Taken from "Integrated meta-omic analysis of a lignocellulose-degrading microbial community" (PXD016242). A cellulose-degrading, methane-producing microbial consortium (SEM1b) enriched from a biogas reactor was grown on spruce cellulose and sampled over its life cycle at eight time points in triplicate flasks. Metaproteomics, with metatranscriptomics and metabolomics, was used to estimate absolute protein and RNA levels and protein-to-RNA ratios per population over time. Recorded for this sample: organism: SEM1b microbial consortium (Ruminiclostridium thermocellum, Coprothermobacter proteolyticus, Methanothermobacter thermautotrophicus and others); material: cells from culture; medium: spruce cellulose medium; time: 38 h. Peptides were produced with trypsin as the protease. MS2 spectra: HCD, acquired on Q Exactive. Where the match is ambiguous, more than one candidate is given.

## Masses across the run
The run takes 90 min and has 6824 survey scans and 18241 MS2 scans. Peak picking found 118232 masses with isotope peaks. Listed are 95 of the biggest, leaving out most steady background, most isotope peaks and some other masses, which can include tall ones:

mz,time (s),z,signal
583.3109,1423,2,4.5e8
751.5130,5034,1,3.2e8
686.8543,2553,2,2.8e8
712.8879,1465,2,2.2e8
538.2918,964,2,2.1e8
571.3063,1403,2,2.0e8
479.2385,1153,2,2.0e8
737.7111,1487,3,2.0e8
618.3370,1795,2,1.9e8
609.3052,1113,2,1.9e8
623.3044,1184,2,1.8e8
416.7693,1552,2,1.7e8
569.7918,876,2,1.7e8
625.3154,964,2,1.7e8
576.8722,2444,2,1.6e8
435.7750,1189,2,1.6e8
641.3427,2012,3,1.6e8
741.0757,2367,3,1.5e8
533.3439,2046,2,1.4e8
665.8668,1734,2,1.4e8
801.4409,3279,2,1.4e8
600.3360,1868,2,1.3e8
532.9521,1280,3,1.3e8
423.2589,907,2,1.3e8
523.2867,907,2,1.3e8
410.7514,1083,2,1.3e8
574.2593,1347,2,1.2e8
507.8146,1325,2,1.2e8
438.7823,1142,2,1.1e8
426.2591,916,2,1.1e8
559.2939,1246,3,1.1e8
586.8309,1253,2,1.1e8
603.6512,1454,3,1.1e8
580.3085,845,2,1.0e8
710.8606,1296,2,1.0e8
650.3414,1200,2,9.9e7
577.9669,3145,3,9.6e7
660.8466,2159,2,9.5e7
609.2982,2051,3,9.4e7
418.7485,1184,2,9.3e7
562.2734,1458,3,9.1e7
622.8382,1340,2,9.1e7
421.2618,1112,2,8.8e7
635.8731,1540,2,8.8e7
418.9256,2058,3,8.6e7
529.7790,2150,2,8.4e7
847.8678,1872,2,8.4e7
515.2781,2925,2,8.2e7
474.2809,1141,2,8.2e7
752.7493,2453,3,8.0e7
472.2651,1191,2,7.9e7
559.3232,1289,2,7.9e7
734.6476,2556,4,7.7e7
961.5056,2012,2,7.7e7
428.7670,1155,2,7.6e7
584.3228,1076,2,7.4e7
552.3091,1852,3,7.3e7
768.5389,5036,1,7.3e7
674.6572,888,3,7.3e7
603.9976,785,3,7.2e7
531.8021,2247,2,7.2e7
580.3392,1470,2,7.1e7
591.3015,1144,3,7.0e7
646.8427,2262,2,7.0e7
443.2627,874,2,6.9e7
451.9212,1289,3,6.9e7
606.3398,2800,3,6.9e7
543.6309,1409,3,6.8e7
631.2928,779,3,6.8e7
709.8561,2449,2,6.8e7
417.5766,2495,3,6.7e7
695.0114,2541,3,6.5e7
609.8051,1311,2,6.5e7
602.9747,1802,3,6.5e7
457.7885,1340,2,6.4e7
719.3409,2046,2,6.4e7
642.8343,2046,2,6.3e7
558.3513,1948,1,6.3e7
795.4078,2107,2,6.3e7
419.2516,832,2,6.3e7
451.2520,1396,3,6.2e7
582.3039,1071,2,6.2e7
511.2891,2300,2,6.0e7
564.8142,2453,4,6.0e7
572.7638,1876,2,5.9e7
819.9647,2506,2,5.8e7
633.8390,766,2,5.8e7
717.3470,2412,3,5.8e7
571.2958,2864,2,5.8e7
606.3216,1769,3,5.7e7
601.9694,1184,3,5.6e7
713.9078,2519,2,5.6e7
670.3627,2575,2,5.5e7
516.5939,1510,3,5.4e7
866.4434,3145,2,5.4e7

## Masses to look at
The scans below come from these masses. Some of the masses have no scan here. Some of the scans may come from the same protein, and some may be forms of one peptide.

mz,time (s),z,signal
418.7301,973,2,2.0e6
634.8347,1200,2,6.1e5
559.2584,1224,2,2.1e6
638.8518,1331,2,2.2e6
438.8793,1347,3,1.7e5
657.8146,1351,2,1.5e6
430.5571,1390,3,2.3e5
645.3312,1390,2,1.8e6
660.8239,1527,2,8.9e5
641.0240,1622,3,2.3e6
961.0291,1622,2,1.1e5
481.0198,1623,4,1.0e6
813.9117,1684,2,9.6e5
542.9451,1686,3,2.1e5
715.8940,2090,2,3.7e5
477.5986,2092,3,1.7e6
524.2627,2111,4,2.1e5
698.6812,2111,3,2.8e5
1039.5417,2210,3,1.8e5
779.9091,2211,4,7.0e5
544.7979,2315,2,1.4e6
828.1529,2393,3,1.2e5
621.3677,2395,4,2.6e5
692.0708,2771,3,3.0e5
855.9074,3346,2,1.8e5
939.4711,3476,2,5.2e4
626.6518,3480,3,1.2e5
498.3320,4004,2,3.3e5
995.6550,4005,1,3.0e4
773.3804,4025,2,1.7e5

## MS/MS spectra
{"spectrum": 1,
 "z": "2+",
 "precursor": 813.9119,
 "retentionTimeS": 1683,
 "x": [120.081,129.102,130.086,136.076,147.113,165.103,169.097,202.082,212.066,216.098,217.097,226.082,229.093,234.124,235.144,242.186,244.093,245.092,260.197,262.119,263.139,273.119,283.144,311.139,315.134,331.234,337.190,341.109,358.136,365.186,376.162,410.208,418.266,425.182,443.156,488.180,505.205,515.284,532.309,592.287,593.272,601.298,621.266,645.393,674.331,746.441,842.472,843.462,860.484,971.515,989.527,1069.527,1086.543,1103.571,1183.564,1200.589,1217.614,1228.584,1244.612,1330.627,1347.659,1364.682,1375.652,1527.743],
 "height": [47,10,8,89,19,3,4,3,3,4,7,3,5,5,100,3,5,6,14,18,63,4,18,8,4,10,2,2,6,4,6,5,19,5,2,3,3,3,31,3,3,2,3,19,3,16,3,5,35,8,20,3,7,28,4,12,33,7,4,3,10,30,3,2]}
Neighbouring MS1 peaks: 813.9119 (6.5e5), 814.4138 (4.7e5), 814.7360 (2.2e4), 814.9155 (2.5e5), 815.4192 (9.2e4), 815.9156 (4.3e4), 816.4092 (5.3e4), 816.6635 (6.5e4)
Possible identities:
  VYFNNENTLNSALK (confidence 99%)
Protein: thymidine phosphorylase (pdp, B5Y8P2, Coprothermobacter proteolyticus)
Peak assignments: 147.113 is y1, 260.197 is y2, 331.234 is y3, 418.266 is y4, 532.309 is y5, 645.393 is y6, 746.441 is y7, 860.484 is y8, 989.527 is y9, 1103.571 is y10, 1217.614 is y11, 1364.682 is y12, 1527.743 is y13, 263.139 is b2, 410.208 is b3, 129.102 is y1-H2O, 130.086 is y1-NH3, 242.186 is y2-H2O, 515.284 is y5-NH3, 842.472 is y8-H2O, 843.462 is y8-NH3, 971.515 is y9-H2O, 1086.543 is y10-NH3, 1200.589 is y11-NH3, 1347.659 is y12-NH3, 674.331 is y12-NH3 2+, 621.266 is b5-NH3, 235.144 is a2, 202.082 is internal NS, 216.098 is internal NT, 226.082 is internal NE-H2O, 229.093 is internal NN, 234.124 is internal FN-CO, 244.093 is internal NE, 262.119 is internal FN, 273.119 is internal NSA, 283.144 is internal YF-CO, 311.139 is internal YF, 358.136 is internal NNE, 376.162 is internal FNN, 425.182 is internal YFN, 505.205 is internal FNNE, 120.081 is imm. F, 136.076 is imm. Y

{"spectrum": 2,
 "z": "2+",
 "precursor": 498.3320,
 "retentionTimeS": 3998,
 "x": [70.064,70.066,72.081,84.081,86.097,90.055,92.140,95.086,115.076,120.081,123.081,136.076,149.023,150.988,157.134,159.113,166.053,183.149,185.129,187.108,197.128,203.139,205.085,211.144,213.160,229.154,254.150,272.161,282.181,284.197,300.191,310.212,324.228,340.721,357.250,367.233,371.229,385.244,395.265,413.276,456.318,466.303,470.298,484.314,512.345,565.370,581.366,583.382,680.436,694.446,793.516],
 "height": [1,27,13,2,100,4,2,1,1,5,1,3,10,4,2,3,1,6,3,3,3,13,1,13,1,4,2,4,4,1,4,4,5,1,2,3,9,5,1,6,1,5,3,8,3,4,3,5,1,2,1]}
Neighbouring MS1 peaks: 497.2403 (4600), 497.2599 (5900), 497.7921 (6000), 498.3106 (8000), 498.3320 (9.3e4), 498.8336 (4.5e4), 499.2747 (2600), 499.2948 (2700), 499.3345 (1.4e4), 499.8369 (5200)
Possible identities:
  VSLAIVPLLA (confidence 99%)
Protein: thymidine phosphorylase (pdp, B5Y8P2, Coprothermobacter proteolyticus)
Peak assignments: 90.055 is y1, 203.139 is y2, 413.276 is y4, 512.345 is y5, 187.108 is b2, 300.191 is b3, 371.229 is b4, 484.314 is b5, 583.382 is b6, 680.436 is b7, 793.516 is b8, 185.129 is y2-H2O, 395.265 is y4-H2O, 282.181 is b3-H2O, 466.303 is b5-H2O, 565.370 is b6-H2O, 159.113 is a2, 456.318 is a5, 183.149 is internal PL-CO, 197.128 is internal VP, 211.144 is internal PL, 213.160 is internal IV, 254.150 is internal SLA-H2O, 272.161 is internal SLA, 284.197 is internal AIV, 310.212 is internal IVP, 324.228 is internal PLL, 385.244 is internal SLAI, 70.066 is imm. P, 72.081 is imm. V, 86.097 is imm. L/I

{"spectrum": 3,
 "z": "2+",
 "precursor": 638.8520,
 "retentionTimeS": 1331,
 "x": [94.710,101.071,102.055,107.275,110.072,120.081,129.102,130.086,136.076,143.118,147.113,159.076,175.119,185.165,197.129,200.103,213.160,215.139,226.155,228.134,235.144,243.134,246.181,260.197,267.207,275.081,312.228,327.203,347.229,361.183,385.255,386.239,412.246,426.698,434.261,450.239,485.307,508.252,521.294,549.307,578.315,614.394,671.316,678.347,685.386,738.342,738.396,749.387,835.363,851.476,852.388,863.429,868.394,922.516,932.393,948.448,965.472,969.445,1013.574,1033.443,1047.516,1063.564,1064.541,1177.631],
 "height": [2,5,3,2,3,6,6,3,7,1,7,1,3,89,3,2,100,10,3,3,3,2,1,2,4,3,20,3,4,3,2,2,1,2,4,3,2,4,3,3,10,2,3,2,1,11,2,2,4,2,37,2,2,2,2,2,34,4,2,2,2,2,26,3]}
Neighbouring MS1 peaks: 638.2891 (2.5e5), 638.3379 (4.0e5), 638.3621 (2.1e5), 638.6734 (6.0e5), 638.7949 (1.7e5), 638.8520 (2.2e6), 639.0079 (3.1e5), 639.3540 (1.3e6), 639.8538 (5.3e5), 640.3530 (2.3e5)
Possible identities:
  VLVINC[+57.0215]GSSSLK (confidence 99%)
Protein: Acetate kinase (ackA, F4LVK7, Tepidanaerobacter acetatoxydans)
Peak assignments: 147.113 is y1, 260.197 is y2, 347.229 is y3, 434.261 is y4, 521.294 is y5, 578.315 is y6, 738.342 is y7, 852.388 is y8, 426.698 is y8 2+, 965.472 is y9, 1064.541 is y10, 1177.631 is y11, 213.160 is b2, 312.228 is b3, 129.102 is y1-H2O, 130.086 is y1-NH3, 835.363 is y8-NH3, 948.448 is y9-NH3, 1047.516 is y10-NH3, 738.396 is b7-H2O, 185.165 is a2, 228.134 is internal IN, 275.081 is internal NC[+57.0215], 327.203 is internal VIN
Likely co-fragmented peptide: KPHIDFLAQNAEVGM[+15.9949]VK (3+, m/z 638.34): 226.155 is b2, 246.181 is y2, 450.239 is y4, 549.307 is y5, 678.347 is y6, 749.387 is y7, 851.476 is b7, 863.429 is y8, 922.516 is b8

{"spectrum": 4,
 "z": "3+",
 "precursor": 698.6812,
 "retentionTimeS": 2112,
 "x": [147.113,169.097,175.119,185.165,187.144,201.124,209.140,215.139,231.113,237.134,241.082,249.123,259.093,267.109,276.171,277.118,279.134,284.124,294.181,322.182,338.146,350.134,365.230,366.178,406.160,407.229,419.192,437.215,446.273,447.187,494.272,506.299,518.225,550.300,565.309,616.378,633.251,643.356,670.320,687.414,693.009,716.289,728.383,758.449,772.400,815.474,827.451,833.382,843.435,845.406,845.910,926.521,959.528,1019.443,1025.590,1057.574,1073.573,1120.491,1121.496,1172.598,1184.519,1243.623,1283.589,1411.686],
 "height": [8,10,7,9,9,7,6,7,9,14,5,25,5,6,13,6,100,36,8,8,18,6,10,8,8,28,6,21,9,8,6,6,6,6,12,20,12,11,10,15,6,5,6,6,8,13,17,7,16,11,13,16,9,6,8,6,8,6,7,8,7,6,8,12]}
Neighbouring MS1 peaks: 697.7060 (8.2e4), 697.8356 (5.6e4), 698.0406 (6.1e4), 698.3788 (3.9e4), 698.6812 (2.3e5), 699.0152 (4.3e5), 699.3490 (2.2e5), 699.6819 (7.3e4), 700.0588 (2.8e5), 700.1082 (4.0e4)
Possible identities:
  EFKPADYADTIAEHVKPY (confidence 99%)
Protein: F420-non-reducing hydrogenase subunit A (mvhA, Q50783, Methanothermobacter thermautotrophicus)
Peak assignments: 279.134 is y2, 407.229 is y3, 506.299 is y4, 643.356 is y5, 322.182 is y5 2+, 772.400 is y6, 843.435 is y7, 1057.574 is y9, 1172.598 is y10, 1243.623 is y11, 845.406 is y15 2+, 277.118 is b2, 670.320 is b6-H2O, 833.382 is b7-H2O, 1019.443 is b9-H2O, 1120.491 is b10-H2O, 249.123 is a2, 693.009 is p-NH3 3+, 284.124 is internal PAD, 338.146 is internal AEH, 350.134 is internal ADY, 365.230 is internal HVK, 366.178 is internal EHV, 437.215 is internal AEHV, 447.187 is internal PADY, 494.272 is internal EHVK, 518.225 is internal PADYA, 633.251 is internal PADYAD, 845.910 is y15 2+ 13C, 1121.496 is b10-H2O 13C

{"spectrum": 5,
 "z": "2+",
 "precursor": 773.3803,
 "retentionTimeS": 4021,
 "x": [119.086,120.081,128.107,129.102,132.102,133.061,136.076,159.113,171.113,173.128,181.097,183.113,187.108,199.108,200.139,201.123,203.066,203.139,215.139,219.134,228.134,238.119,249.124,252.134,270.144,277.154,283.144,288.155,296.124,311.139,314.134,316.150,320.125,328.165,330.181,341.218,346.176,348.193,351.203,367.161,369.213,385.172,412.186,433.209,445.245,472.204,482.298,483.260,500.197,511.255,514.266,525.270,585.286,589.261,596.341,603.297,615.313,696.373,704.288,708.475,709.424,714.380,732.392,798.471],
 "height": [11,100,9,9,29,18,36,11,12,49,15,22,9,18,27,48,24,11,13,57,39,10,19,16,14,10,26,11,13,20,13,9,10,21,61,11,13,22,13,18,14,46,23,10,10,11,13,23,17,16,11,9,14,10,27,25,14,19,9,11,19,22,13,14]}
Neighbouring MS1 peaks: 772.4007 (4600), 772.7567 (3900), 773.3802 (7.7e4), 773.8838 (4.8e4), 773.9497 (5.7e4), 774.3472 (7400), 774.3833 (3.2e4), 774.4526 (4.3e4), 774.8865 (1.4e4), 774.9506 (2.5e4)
Possible identities: no reliable match

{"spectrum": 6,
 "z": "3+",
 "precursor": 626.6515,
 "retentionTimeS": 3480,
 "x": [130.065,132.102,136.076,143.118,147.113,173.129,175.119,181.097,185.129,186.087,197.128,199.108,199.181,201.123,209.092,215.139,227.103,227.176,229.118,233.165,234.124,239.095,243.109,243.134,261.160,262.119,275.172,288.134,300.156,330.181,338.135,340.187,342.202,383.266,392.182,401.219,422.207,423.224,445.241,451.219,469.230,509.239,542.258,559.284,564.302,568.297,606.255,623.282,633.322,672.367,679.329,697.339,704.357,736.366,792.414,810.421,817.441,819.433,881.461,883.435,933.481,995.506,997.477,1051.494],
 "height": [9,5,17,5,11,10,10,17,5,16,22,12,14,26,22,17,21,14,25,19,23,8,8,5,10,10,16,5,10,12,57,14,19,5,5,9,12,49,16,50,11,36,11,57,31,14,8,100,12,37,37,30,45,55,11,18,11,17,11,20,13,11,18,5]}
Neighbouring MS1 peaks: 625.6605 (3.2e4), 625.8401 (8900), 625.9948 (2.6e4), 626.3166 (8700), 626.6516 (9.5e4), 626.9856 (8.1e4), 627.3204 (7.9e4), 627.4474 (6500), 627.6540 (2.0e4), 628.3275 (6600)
Possible identities:
  EPEIIDLANFLNSM[+15.9949]GAK (confidence 99%)
Protein: UDP-N-acetylglucosamine 1-carboxyvinyltransferase (murAA, F4LR45, Tepidanaerobacter acetatoxydans)
Peak assignments: 147.113 is y1, 275.172 is y3, 422.207 is y4, 509.239 is y5, 623.282 is y6, 736.366 is y7, 883.435 is y8, 997.477 is y9, 227.103 is b2, 469.230 is b4, 697.339 is b6, 810.421 is b7, 881.461 is b8, 995.506 is b9, 201.123 is y2-NH3, 445.241 is y5-CH4SO, 559.284 is y6-CH4SO, 606.255 is y6-NH3, 672.367 is y7-CH4SO, 819.433 is y8-CH4SO, 933.481 is y9-CH4SO, 1051.494 is y10-NH3, 209.092 is b2-H2O, 338.135 is b3-H2O, 451.219 is b4-H2O, 564.302 is b5-H2O, 679.329 is b6-H2O, 792.414 is b7-H2O, 199.108 is a2, 185.129 is internal LA, 186.087 is internal AN, 199.181 is internal II-CO, 215.139 is internal EI-CO, 227.176 is internal II, 229.118 is internal ID, 233.165 is internal FL-CO, 234.124 is internal NF-CO, 243.134 is internal EI, 261.160 is internal FL, 262.119 is internal NF, 300.156 is internal DLA, 340.187 is internal PEI, 342.202 is internal IID, 568.297 is internal PEIID

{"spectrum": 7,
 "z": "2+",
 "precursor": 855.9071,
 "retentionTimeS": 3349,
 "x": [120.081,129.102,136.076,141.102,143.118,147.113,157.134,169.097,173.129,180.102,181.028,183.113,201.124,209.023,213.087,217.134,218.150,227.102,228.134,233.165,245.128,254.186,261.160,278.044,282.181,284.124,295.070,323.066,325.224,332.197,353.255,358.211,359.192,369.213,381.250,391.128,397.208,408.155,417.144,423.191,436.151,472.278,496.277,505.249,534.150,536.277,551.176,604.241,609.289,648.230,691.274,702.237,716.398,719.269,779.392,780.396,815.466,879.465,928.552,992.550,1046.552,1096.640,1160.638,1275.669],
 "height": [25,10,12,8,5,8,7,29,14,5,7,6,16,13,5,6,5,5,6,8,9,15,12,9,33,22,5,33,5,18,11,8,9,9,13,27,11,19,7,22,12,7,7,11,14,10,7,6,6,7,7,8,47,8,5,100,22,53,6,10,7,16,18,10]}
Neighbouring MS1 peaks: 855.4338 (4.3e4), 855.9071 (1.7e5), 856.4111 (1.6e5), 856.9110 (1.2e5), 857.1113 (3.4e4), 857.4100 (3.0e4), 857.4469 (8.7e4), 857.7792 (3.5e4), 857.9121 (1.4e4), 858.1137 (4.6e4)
Possible identities:
  C[+47.9847]GNIDPAIVPFIM[+15.9949]EK (confidence 85%)
Protein: Acetate kinase (ackA, F4LVK7, Tepidanaerobacter acetatoxydans)
Peak assignments: 147.113 is y1, 423.191 is y3, 536.277 is y4, 780.396 is y6, 879.465 is y7, 992.550 is y8, 1160.638 is y10, 1275.669 is y11, 209.023 is b2, 323.066 is b3, 436.151 is b4, 551.176 is b5, 648.230 is b6, 719.269 is b7, 129.102 is y1-H2O, 359.192 is y3-CH4SO, 472.278 is y4-CH4SO, 716.398 is y6-CH4SO, 815.466 is y7-CH4SO, 928.552 is y8-CH4SO, 1046.552 is y9-NH3, 1096.640 is y10-CH4SO, 534.150 is b5-NH3, 702.237 is b7-NH3, 181.028 is a2, 295.070 is a3, 408.155 is a4, 691.274 is a7, 141.102 is internal PA-CO, 169.097 is internal PA, 213.087 is internal DP, 217.134 is internal PF-CO, 228.134 is internal NI, 233.165 is internal FI-CO, 245.128 is internal PF, 261.160 is internal FI, 282.181 is internal PAI, 284.124 is internal DPA, 358.211 is internal PFI, 381.250 is internal PAIV, 397.208 is internal IDPA, 505.249 is internal PFIM[+15.9949], 120.081 is imm. F

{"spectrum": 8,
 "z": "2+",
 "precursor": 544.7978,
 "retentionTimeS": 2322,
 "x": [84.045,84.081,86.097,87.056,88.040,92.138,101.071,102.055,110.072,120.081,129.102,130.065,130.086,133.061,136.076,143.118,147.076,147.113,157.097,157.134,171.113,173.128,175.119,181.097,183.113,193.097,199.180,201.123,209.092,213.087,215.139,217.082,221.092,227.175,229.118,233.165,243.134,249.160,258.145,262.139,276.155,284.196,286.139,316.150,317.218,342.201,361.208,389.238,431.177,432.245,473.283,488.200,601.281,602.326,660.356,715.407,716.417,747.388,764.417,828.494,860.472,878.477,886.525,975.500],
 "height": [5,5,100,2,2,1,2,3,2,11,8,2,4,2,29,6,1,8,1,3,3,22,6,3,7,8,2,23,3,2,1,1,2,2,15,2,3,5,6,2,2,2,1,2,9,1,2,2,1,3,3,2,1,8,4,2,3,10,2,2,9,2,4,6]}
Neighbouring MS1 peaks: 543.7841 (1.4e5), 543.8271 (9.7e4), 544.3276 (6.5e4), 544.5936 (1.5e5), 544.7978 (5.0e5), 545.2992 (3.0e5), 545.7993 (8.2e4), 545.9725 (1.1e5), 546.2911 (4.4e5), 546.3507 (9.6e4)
Possible identities:
  LDLSDIDGIK (confidence 99%)
Protein: thymidine phosphorylase (pdp, B5Y8P2, Coprothermobacter proteolyticus)
Peak assignments: 147.113 is y1, 317.218 is y3, 432.245 is y4, 660.356 is y6, 747.388 is y7, 860.472 is y8, 975.500 is y9, 229.118 is b2, 342.201 is b3, 129.102 is y1-H2O, 130.086 is y1-NH3, 201.123 is a2, 143.118 is internal GI-CO, 171.113 is internal GI, 286.139 is internal IDG, 316.150 is internal DLS, 431.177 is internal DLSD, 84.081 is imm. K-NH3, 86.097 is imm. L/I, 88.040 is imm. D

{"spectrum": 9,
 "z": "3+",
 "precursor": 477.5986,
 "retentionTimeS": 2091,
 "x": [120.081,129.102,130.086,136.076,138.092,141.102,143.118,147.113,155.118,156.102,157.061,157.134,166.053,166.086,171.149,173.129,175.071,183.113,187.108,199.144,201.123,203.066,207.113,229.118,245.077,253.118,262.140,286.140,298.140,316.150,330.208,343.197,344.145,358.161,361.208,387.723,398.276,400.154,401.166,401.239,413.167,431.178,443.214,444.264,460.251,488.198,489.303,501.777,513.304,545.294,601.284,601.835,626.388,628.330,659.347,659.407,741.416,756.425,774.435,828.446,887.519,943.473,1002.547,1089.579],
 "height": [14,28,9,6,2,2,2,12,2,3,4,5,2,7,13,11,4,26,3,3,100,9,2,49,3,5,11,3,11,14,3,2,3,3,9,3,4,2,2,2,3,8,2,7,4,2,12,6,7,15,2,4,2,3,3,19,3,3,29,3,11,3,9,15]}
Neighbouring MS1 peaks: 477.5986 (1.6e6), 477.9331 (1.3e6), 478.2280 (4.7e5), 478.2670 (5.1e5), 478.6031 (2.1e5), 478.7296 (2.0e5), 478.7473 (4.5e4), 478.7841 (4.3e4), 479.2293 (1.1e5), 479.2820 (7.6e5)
Compared with scan 8, this peptide measures about 342.19 Da heavier. Recurring here: that scan's b2 and y1. Shifted by that mass: scan 8's y3 to 659.407 (y6 here), y4 to 774.435 (y7 here), y6 to 1002.547 (y9 here), y7 to 1089.579 (y10 here).
Possible identities:
  LDLSDIDGIKVDK (confidence 99%)
Protein: thymidine phosphorylase (pdp, B5Y8P2, Coprothermobacter proteolyticus)
Peak assignments: 147.113 is y1, 262.140 is y2, 361.208 is y3, 489.303 is y4, 659.407 is y6, 330.208 is y6 2+, 774.435 is y7, 387.723 is y7 2+, 887.519 is y8, 444.264 is y8 2+, 1002.547 is y9, 501.777 is y9 2+, 1089.579 is y10, 545.294 is y10 2+, 601.835 is y11 2+, 659.347 is y12 2+, 229.118 is b2, 129.102 is y1-H2O, 130.086 is y1-NH3, 343.197 is y3-H2O, 756.425 is y7-H2O, 201.123 is a2, 175.071 is internal SD-CO, 203.066 is internal SD, 286.140 is internal IDG, 298.140 is internal DLS-H2O, 316.150 is internal DLS, 344.145 is internal DID, 398.276 is internal GIKV, 401.166 is internal DIDG, 431.178 is internal DLSD

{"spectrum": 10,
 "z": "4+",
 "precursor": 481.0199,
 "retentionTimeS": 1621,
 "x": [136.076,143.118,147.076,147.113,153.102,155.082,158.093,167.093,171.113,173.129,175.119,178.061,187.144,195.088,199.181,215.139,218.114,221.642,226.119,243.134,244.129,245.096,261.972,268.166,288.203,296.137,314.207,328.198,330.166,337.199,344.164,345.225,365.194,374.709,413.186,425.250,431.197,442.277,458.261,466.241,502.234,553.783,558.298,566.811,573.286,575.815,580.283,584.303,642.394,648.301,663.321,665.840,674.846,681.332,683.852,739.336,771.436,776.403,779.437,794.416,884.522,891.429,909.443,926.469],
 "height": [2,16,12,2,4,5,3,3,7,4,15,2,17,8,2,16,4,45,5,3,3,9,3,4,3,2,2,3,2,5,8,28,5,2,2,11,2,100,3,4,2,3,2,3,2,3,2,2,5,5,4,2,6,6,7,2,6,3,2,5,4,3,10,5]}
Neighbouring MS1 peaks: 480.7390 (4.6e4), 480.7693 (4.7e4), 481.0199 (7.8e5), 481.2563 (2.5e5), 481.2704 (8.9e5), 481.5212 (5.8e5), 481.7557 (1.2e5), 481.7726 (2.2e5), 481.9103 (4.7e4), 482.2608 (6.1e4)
Possible identities:
  GLGHTGGTIDKLESIPGLR (confidence 99%)
Protein: thymidine phosphorylase (pdp, B5Y8P2, Coprothermobacter proteolyticus)
Peak assignments: 175.119 is y1, 288.203 is y2, 345.225 is y3, 442.277 is y4, 221.642 is y4 2+, 642.394 is y6, 771.436 is y7, 884.522 is y8, 171.113 is b2, 365.194 is b4, 466.241 is b5, 580.283 is b7, 681.332 is b8, 794.416 is b9, 909.443 is b10, 575.815 is b12 2+, 683.852 is b14 2+, 158.093 is y1-NH3, 328.198 is y3-NH3, 425.250 is y4-NH3, 153.102 is b2-H2O, 663.321 is b8-H2O, 776.403 is b9-H2O, 891.429 is b10-H2O, 566.811 is b12-H2O 2+, 674.846 is b14-H2O 2+, 143.118 is a2, 337.199 is a4, 155.082 is internal PG, 167.093 is internal GH-CO, 187.144 is internal TI-CO, 195.088 is internal GH, 215.139 is internal TI, 243.134 is internal LE, 244.129 is internal DK, 268.166 is internal IPG, 296.137 is internal GHT, 330.166 is internal TID, 458.261 is internal TIDK

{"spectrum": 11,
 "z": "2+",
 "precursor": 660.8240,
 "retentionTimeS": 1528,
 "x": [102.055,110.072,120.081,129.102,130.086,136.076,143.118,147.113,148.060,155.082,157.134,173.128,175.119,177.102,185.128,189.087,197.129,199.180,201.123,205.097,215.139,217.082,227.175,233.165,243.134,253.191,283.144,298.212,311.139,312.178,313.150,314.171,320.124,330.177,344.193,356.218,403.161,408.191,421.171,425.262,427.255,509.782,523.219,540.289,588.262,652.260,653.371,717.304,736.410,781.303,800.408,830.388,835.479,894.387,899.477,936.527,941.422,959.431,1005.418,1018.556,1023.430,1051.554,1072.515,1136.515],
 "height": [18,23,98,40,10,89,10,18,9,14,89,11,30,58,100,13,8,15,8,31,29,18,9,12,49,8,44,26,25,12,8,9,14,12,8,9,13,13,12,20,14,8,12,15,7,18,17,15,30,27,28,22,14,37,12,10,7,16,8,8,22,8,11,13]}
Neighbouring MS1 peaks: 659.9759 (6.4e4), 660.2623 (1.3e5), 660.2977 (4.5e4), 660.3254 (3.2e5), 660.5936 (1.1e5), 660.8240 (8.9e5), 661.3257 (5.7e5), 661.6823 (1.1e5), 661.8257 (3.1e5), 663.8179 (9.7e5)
Possible identities:
  ALLELEEDNM[+15.9949]K (confidence 99%)
Protein: Glyceraldehyde-3-phosphate dehydrogenase (gap, O27090, Methanothermobacter thermautotrophicus)
Peak assignments: 147.113 is y1, 408.191 is y3, 523.219 is y4, 652.260 is y5, 781.303 is y6, 894.387 is y7, 1023.430 is y8, 1136.515 is y9, 185.128 is b2, 298.212 is b3, 427.255 is b4, 129.102 is y1-H2O, 130.086 is y1-NH3, 344.193 is y3-CH4SO, 588.262 is y5-CH4SO, 717.304 is y6-CH4SO, 830.388 is y7-CH4SO, 959.431 is y8-CH4SO, 1005.418 is y8-H2O, 1072.515 is y9-CH4SO, 157.134 is a2, 356.218 is internal LLE, 102.055 is imm. E

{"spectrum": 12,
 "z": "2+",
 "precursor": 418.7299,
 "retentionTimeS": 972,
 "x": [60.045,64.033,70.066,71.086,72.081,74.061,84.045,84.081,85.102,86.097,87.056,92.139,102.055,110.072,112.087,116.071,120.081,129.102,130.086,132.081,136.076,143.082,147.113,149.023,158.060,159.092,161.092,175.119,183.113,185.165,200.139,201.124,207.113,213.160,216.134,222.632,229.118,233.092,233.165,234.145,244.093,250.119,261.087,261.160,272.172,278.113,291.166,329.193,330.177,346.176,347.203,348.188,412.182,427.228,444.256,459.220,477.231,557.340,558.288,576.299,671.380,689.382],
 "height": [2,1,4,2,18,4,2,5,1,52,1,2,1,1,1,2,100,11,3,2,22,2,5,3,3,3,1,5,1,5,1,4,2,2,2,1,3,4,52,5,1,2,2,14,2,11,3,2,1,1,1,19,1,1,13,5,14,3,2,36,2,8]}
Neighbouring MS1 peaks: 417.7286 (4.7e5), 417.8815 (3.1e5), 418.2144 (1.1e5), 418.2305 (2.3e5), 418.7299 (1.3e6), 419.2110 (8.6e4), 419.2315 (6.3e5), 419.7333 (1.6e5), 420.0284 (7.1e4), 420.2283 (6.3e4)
Possible identities:
  FLVEGGSK (confidence 99%)
Protein: thymidine phosphorylase (pdp, B5Y8P2, Coprothermobacter proteolyticus)
Peak assignments: 147.113 is y1, 234.145 is y2, 291.166 is y3, 348.188 is y4, 477.231 is y5, 576.299 is y6, 689.382 is y7, 261.160 is b2, 129.102 is y1-H2O, 130.086 is y1-NH3, 216.134 is y2-H2O, 330.177 is y4-H2O, 459.220 is y5-H2O, 558.288 is y6-H2O, 233.165 is a2, 185.165 is internal LV-CO, 201.124 is internal VE-CO, 213.160 is internal LV, 229.118 is internal VE, 244.093 is internal EGG, 60.045 is imm. S, 72.081 is imm. V, 84.045 is imm. E-H2O, 84.081 is imm. K-NH3, 86.097 is imm. L/I, 102.055 is imm. E, 120.081 is imm. F

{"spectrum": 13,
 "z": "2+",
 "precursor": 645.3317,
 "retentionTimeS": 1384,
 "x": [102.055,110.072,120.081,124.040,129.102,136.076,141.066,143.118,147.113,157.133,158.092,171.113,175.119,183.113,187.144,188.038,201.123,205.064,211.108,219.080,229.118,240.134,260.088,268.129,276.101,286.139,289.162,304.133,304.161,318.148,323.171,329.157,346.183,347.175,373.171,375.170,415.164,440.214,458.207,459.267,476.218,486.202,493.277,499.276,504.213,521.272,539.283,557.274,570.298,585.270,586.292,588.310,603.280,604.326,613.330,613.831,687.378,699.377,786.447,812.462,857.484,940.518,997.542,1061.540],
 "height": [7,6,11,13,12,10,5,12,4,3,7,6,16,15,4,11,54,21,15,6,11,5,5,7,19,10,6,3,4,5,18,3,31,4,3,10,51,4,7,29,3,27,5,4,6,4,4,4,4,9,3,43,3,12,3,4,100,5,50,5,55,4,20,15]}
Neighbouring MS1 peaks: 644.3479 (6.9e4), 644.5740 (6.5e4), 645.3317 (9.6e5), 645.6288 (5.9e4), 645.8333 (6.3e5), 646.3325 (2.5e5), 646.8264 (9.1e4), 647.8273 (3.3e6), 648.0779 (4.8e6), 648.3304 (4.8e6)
Possible identities:
  EVGM[+15.9949]AVVELGGGR (confidence 99%)
Protein: thymidine phosphorylase (pdp, B5Y8P2, Coprothermobacter proteolyticus)
Peak assignments: 175.119 is y1, 289.162 is y3, 346.183 is y4, 459.267 is y5, 588.310 is y6, 687.378 is y7, 786.447 is y8, 857.484 is y9, 1061.540 is y11, 229.118 is b2, 286.139 is b3, 504.213 is b5, 603.280 is b6, 158.092 is y1-NH3, 329.157 is y4-NH3, 570.298 is y6-H2O, 940.518 is y10-CH4SO, 997.542 is y11-CH4SO, 211.108 is b2-H2O, 268.129 is b3-H2O, 415.164 is b4-H2O, 440.214 is b5-CH4SO, 486.202 is b5-H2O, 539.283 is b6-CH4SO, 585.270 is b6-H2O, 102.055 is a1, 201.123 is a2, 476.218 is a5, 613.330 is p-CH4SO 2+, 143.118 is internal AV-CO, 171.113 is internal AV, 205.064 is internal GM[+15.9949], 219.080 is internal M[+15.9949]A, 276.101 is internal GM[+15.9949]A, 304.133 is internal VGM[+15.9949], 318.148 is internal M[+15.9949]AV, 375.170 is internal VGM[+15.9949]A, 613.831 is p-CH4SO 2+ 13C

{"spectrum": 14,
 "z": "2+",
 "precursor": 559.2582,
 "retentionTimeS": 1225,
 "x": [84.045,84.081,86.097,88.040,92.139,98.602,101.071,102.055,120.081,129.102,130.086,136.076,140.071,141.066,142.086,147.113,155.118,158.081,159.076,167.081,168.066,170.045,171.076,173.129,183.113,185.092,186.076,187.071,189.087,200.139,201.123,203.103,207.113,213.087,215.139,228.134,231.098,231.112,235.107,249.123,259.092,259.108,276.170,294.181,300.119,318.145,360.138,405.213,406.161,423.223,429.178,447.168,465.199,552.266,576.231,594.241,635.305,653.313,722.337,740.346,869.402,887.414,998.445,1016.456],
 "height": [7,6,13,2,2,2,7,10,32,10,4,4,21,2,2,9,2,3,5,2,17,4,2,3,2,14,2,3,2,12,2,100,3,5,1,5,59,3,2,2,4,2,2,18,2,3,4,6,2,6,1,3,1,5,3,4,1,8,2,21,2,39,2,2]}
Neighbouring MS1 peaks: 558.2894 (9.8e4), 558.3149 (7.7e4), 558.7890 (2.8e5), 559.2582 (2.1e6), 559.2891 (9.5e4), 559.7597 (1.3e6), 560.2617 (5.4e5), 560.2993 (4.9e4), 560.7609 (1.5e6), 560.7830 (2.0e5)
Possible identities:
  TEFSTEEFK (confidence 99%)
Protein: thymidine phosphorylase (pdp, B5Y8P2, Coprothermobacter proteolyticus)
Peak assignments: 147.113 is y1, 294.181 is y2, 423.223 is y3, 552.266 is y4, 653.313 is y5, 740.346 is y6, 887.414 is y7, 1016.456 is y8, 231.098 is b2, 465.199 is b4, 129.102 is y1-H2O, 130.086 is y1-NH3, 276.170 is y2-H2O, 405.213 is y3-H2O, 635.305 is y5-H2O, 722.337 is y6-H2O, 869.402 is y7-H2O, 998.445 is y8-H2O, 213.087 is b2-H2O, 203.103 is a2, 171.076 is internal ST-H2O, 189.087 is internal ST, 207.113 is internal FS-CO, 235.107 is internal FS, 259.092 is internal EE, 360.138 is internal TEE, 406.161 is internal EEF, 447.168 is internal STEE, 84.045 is imm. E-H2O, 84.081 is imm. K-NH3, 102.055 is imm. E, 120.081 is imm. F

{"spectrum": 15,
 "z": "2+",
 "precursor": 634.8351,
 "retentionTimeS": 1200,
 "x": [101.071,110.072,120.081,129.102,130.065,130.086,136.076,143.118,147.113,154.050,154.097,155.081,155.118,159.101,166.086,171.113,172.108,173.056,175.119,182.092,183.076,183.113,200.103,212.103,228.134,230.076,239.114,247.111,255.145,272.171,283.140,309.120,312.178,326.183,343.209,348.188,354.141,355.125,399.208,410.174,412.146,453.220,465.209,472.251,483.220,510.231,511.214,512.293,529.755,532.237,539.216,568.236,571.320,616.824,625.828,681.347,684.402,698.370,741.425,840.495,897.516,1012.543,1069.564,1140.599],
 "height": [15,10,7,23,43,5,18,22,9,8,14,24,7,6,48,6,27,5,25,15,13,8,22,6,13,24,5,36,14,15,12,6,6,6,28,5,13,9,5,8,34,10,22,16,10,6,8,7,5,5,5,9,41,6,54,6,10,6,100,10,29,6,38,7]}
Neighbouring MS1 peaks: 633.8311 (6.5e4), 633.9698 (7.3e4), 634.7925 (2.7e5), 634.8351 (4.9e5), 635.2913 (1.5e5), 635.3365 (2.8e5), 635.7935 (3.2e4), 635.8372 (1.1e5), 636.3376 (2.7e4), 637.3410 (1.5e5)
Possible identities:
  QAGDGVGIVEAPR (confidence 99%)
Protein: F420-non-reducing hydrogenase subunit A (mvhA, Q50783, Methanothermobacter thermautotrophicus)
Peak assignments: 175.119 is y1, 272.171 is y2, 343.209 is y3, 472.251 is y4, 571.320 is y5, 684.402 is y6, 741.425 is y7, 840.495 is y8, 897.516 is y9, 1012.543 is y10, 1069.564 is y11, 1140.599 is y12, 200.103 is b2, 255.145 is y2-NH3, 326.183 is y3-NH3, 182.092 is b2-H2O, 183.076 is b2-NH3, 239.114 is b3-H2O, 354.141 is b4-H2O, 355.125 is b4-NH3, 412.146 is b5-NH3, 510.231 is b6-H2O, 511.214 is b6-NH3, 568.236 is b7-NH3, 101.071 is a1, 172.108 is a2, 625.828 is p-H2O 2+, 143.118 is internal GI-CO, 171.113 is internal GI, 173.056 is internal GD, 230.076 is internal GDG

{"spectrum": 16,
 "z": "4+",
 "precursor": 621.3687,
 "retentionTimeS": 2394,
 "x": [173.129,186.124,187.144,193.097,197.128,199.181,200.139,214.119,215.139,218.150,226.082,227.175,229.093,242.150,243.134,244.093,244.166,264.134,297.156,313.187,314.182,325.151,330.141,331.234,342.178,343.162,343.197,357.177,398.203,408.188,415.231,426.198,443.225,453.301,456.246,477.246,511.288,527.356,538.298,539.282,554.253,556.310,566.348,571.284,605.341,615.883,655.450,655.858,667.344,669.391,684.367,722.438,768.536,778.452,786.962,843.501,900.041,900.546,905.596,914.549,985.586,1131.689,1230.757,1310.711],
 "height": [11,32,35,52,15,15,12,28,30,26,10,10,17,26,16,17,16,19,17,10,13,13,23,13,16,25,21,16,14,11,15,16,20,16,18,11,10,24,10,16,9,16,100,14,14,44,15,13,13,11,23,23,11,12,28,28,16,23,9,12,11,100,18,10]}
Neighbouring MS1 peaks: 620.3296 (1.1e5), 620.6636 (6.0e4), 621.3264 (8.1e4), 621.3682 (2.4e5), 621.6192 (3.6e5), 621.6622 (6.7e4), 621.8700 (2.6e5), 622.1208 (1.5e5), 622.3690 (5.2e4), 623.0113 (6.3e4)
Possible identities:
  GAITGGNILLENVVPEHLKPVIAK (confidence 99%)
Protein: UDP-N-acetylglucosamine 1-carboxyvinyltransferase (murAA, F4LR45, Tepidanaerobacter acetatoxydans)
Peak assignments: 218.150 is y2, 331.234 is y3, 527.356 is y5, 655.450 is y6, 768.536 is y7, 905.596 is y8, 453.301 is y8 2+, 1131.689 is y10, 566.348 is y10 2+, 1230.757 is y11, 615.883 is y11 2+, 722.438 is y13 2+, 786.962 is y14 2+, 843.501 is y15 2+, 900.041 is y16 2+, 242.150 is b3, 343.197 is b4, 571.284 is b7, 684.367 is b8, 200.139 is y2-H2O, 778.452 is y14-NH3 2+, 554.253 is b7-NH3, 667.344 is b8-NH3, 186.124 is internal NV-CO, 187.144 is internal IT-CO, 197.128 is internal VP, 199.181 is internal IL-CO, 214.119 is internal NV, 215.139 is internal IT, 226.082 is internal EN-H2O, 227.175 is internal IL, 229.093 is internal GGN, 243.134 is internal LE, 244.093 is internal EN, 313.187 is internal NVV, 325.151 is internal ENV-H2O, 330.141 is internal TGGN, 342.178 is internal GGNI, 343.162 is internal ENV, 357.177 is internal LEN, 456.246 is internal LENV, 477.246 is internal PEHL, 605.341 is internal PEHLK, 900.546 is y16 2+ 13C

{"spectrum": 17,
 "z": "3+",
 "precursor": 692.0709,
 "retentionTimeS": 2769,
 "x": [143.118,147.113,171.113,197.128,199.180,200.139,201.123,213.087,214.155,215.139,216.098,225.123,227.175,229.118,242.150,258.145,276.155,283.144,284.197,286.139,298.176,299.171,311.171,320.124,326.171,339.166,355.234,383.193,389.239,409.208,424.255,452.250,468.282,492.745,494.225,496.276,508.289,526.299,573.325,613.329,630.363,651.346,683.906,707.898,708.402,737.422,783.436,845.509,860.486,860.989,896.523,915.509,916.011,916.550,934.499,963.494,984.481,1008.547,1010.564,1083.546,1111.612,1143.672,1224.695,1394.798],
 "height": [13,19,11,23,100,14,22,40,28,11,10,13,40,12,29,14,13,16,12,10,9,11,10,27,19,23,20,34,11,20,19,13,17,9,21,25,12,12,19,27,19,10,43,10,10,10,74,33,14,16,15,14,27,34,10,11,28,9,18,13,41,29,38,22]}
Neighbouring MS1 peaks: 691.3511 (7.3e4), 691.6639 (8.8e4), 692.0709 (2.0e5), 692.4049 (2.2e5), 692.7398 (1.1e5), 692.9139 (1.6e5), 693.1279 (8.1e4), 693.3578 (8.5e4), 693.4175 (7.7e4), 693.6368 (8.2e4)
Possible identities:
  IIQPDIGIITNIGISHIEK (confidence 99%)
Protein: UDP-N-acetylmuramoyl-tripeptide--D-alanyl-D-alanine ligase (murF, L7VLU4, Thermoclostridium stercorarium)
Peak assignments: 147.113 is y1, 276.155 is y2, 389.239 is y3, 526.299 is y4, 613.329 is y5, 783.436 is y7, 896.523 is y8, 1010.564 is y9, 1111.612 is y10, 1224.695 is y11, 1394.798 is y13, 860.486 is y16 2+, 227.175 is b2, 355.234 is b3, 737.422 is b7, 258.145 is y2-H2O, 508.289 is y4-H2O, 708.402 is y6-H2O, 915.509 is y17-H2O 2+, 199.180 is a2, 143.118 is internal IG-CO, 171.113 is internal IG, 197.128 is internal IT-H2O, 201.123 is internal IS, 213.087 is internal PD, 214.155 is internal IQ-CO, 215.139 is internal IT, 216.098 is internal TN, 229.118 is internal DI, 242.150 is internal IQ, 284.197 is internal IGI, 286.139 is internal DIG, 326.171 is internal PDI, 383.193 is internal PDIG, 496.276 is internal PDIGI, 860.989 is y16 2+ 13C, 916.011 is y17-H2O 2+ 13C

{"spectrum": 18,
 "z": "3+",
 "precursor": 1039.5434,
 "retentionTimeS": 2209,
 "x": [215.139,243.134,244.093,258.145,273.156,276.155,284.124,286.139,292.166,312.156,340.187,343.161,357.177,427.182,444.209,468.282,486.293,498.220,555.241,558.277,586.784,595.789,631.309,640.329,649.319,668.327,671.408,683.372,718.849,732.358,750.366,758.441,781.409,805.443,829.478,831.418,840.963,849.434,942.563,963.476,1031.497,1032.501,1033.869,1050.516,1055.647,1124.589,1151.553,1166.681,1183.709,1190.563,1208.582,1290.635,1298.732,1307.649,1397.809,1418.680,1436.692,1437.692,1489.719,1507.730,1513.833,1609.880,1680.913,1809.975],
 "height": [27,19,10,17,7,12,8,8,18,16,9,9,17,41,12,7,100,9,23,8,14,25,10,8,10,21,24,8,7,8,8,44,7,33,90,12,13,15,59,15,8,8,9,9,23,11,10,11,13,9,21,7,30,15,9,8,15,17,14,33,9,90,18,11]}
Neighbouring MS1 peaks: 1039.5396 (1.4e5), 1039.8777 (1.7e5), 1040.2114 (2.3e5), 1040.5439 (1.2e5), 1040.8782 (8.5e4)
Possible identities:
  ELYKDTVNSTGVEAPDVDQLIASGKPLEK (confidence 99%)
Protein: thymidine phosphorylase (pdp, B5Y8P2, Coprothermobacter proteolyticus)
Peak assignments: 276.155 is y2, 486.293 is y4, 671.408 is y6, 758.441 is y7, 829.478 is y8, 942.563 is y9, 1055.647 is y10, 1183.709 is y11, 1298.732 is y12, 1397.809 is y13, 1609.880 is y15, 805.443 is y15 2+, 1680.913 is y16, 840.963 is y16 2+, 1809.975 is y17, 243.134 is b2, 649.319 is b5, 750.366 is b6, 849.434 is b7, 963.476 is b8, 1050.516 is b9, 1151.553 is b10, 1208.582 is b11, 1307.649 is b12, 1436.692 is b13, 718.849 is b13 2+, 1507.730 is b14, 258.145 is y2-H2O, 468.282 is y4-H2O, 1166.681 is y11-NH3, 631.309 is b5-H2O, 732.358 is b6-H2O, 831.418 is b7-H2O, 1032.501 is b9-H2O, 1190.563 is b11-H2O, 595.789 is b11-H2O 2+, 1418.680 is b13-H2O, 1489.719 is b14-H2O, 215.139 is a2, 1033.869 is p-NH3 3+, 244.093 is internal DQ, 273.156 is internal SGK, 284.124 is internal APD, 286.139 is internal GVE, 292.166 is internal YK, 312.156 is internal PDV, 340.187 is internal PLE, 343.161 is internal VDQ, 357.177 is internal DQL, 427.182 is internal PDVD, 555.241 is internal PDVDQ, 668.327 is internal PDVDQL, 1437.692 is b13 13C

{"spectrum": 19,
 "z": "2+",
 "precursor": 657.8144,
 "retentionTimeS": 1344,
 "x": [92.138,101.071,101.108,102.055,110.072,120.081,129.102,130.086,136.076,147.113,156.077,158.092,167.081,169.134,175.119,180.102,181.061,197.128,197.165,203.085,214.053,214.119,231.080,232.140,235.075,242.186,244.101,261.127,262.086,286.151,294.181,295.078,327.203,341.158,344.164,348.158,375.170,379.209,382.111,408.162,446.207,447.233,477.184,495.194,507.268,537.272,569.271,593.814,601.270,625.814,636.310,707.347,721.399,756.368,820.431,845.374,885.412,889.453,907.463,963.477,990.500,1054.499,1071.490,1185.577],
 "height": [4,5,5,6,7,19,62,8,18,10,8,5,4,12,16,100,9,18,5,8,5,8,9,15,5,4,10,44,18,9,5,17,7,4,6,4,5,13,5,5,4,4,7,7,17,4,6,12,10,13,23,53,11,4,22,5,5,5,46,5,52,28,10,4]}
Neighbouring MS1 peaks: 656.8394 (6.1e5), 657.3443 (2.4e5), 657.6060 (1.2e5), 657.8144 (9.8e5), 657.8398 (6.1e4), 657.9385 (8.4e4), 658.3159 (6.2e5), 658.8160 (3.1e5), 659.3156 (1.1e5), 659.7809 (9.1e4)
Possible identities:
  IM[+15.9949]M[+15.9949]SLAEQFGR (confidence 99%)
Protein: thymidine phosphorylase (pdp, B5Y8P2, Coprothermobacter proteolyticus)
Peak assignments: 175.119 is y1, 232.140 is y2, 379.209 is y3, 507.268 is y4, 636.310 is y5, 707.347 is y6, 820.431 is y7, 907.463 is y8, 1054.499 is y9, 601.270 is y10 2+, 261.127 is b2, 408.162 is b3, 495.194 is b4, 158.092 is y1-NH3, 889.453 is y8-H2O, 990.500 is y9-CH4SO, 569.271 is y10-CH4SO 2+, 197.128 is b2-CH4SO, 344.164 is b3-CH4SO, 477.184 is b4-H2O, 625.814 is p-CH4SO 2+, 348.158 is internal M[+15.9949]SL, 382.111 is internal M[+15.9949]M[+15.9949]S, 101.071 is imm. Q, 102.055 is imm. E, 120.081 is imm. F

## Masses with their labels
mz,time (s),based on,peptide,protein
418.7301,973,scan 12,FLVEGGSK,pdp
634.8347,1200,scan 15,QAGDGVGIVEAPR,mvhA
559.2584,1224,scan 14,TEFSTEEFK,pdp
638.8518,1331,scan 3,VLVINC[+57.0215]GSSSLK,ackA
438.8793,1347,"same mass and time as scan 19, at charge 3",IM[+15.9949]M[+15.9949]SLAEQFGR,pdp
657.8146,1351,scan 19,IM[+15.9949]M[+15.9949]SLAEQFGR,pdp
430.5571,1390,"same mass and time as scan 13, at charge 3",EVGM[+15.9949]AVVELGGGR,pdp
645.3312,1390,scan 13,EVGM[+15.9949]AVVELGGGR,pdp
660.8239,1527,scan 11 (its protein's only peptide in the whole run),ALLELEEDNM[+15.9949]K,gap (rests on one peptide)
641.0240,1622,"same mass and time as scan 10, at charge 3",GLGHTGGTIDKLESIPGLR,pdp
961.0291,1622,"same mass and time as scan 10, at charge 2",GLGHTGGTIDKLESIPGLR,pdp
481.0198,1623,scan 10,GLGHTGGTIDKLESIPGLR,pdp
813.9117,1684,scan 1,VYFNNENTLNSALK,pdp
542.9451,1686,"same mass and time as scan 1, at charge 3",VYFNNENTLNSALK,pdp
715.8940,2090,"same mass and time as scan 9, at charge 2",LDLSDIDGIKVDK,pdp
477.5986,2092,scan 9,LDLSDIDGIKVDK,pdp
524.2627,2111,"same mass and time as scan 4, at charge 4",EFKPADYADTIAEHVKPY,mvhA
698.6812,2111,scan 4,EFKPADYADTIAEHVKPY,mvhA
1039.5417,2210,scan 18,ELYKDTVNSTGVEAPDVDQLIASGKPLEK,pdp
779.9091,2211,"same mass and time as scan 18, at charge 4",ELYKDTVNSTGVEAPDVDQLIASGKPLEK,pdp
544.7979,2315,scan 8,LDLSDIDGIK,pdp
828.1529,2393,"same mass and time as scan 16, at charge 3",GAITGGNILLENVVPEHLKPVIAK,murAA
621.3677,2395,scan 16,GAITGGNILLENVVPEHLKPVIAK,murAA
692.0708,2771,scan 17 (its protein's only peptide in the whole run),IIQPDIGIITNIGISHIEK,murF (rests on one peptide)
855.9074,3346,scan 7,C[+47.9847]GNIDPAIVPFIM[+15.9949]EK,ackA
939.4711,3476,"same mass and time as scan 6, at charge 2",EPEIIDLANFLNSM[+15.9949]GAK,murAA
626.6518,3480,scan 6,EPEIIDLANFLNSM[+15.9949]GAK,murAA
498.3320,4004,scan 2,VSLAIVPLLA,pdp
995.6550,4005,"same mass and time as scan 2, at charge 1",VSLAIVPLLA,pdp
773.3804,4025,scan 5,unknown,-

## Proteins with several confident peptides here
- Scans 1, 2, 8, 9, 10, 12, 13, 14, 18 and 19: 10 peptides of thymidine phosphorylase (pdp, B5Y8P2, Coprothermobacter proteolyticus). These scans cover residues 69-81, 91-100, 113-140, 220-230, 274-302, 347-359, 374-381 and 391-404 of its 429 residues.
- Scans 3 and 7: 2 peptides of Acetate kinase (ackA, F4LVK7, Tepidanaerobacter acetatoxydans). These scans cover residues 4-15 and 243-257 of its 400 residues.
- Scans 4 and 15: 2 peptides of F420-non-reducing hydrogenase subunit A (mvhA, Q50783, Methanothermobacter thermautotrophicus). These scans cover residues 252-269 and 363-375 of its 472 residues.
- Scans 6 and 16: 2 peptides of UDP-N-acetylglucosamine 1-carboxyvinyltransferase (murAA, F4LR45, Tepidanaerobacter acetatoxydans). These scans cover residues 188-204 and 242-265 of its 416 residues.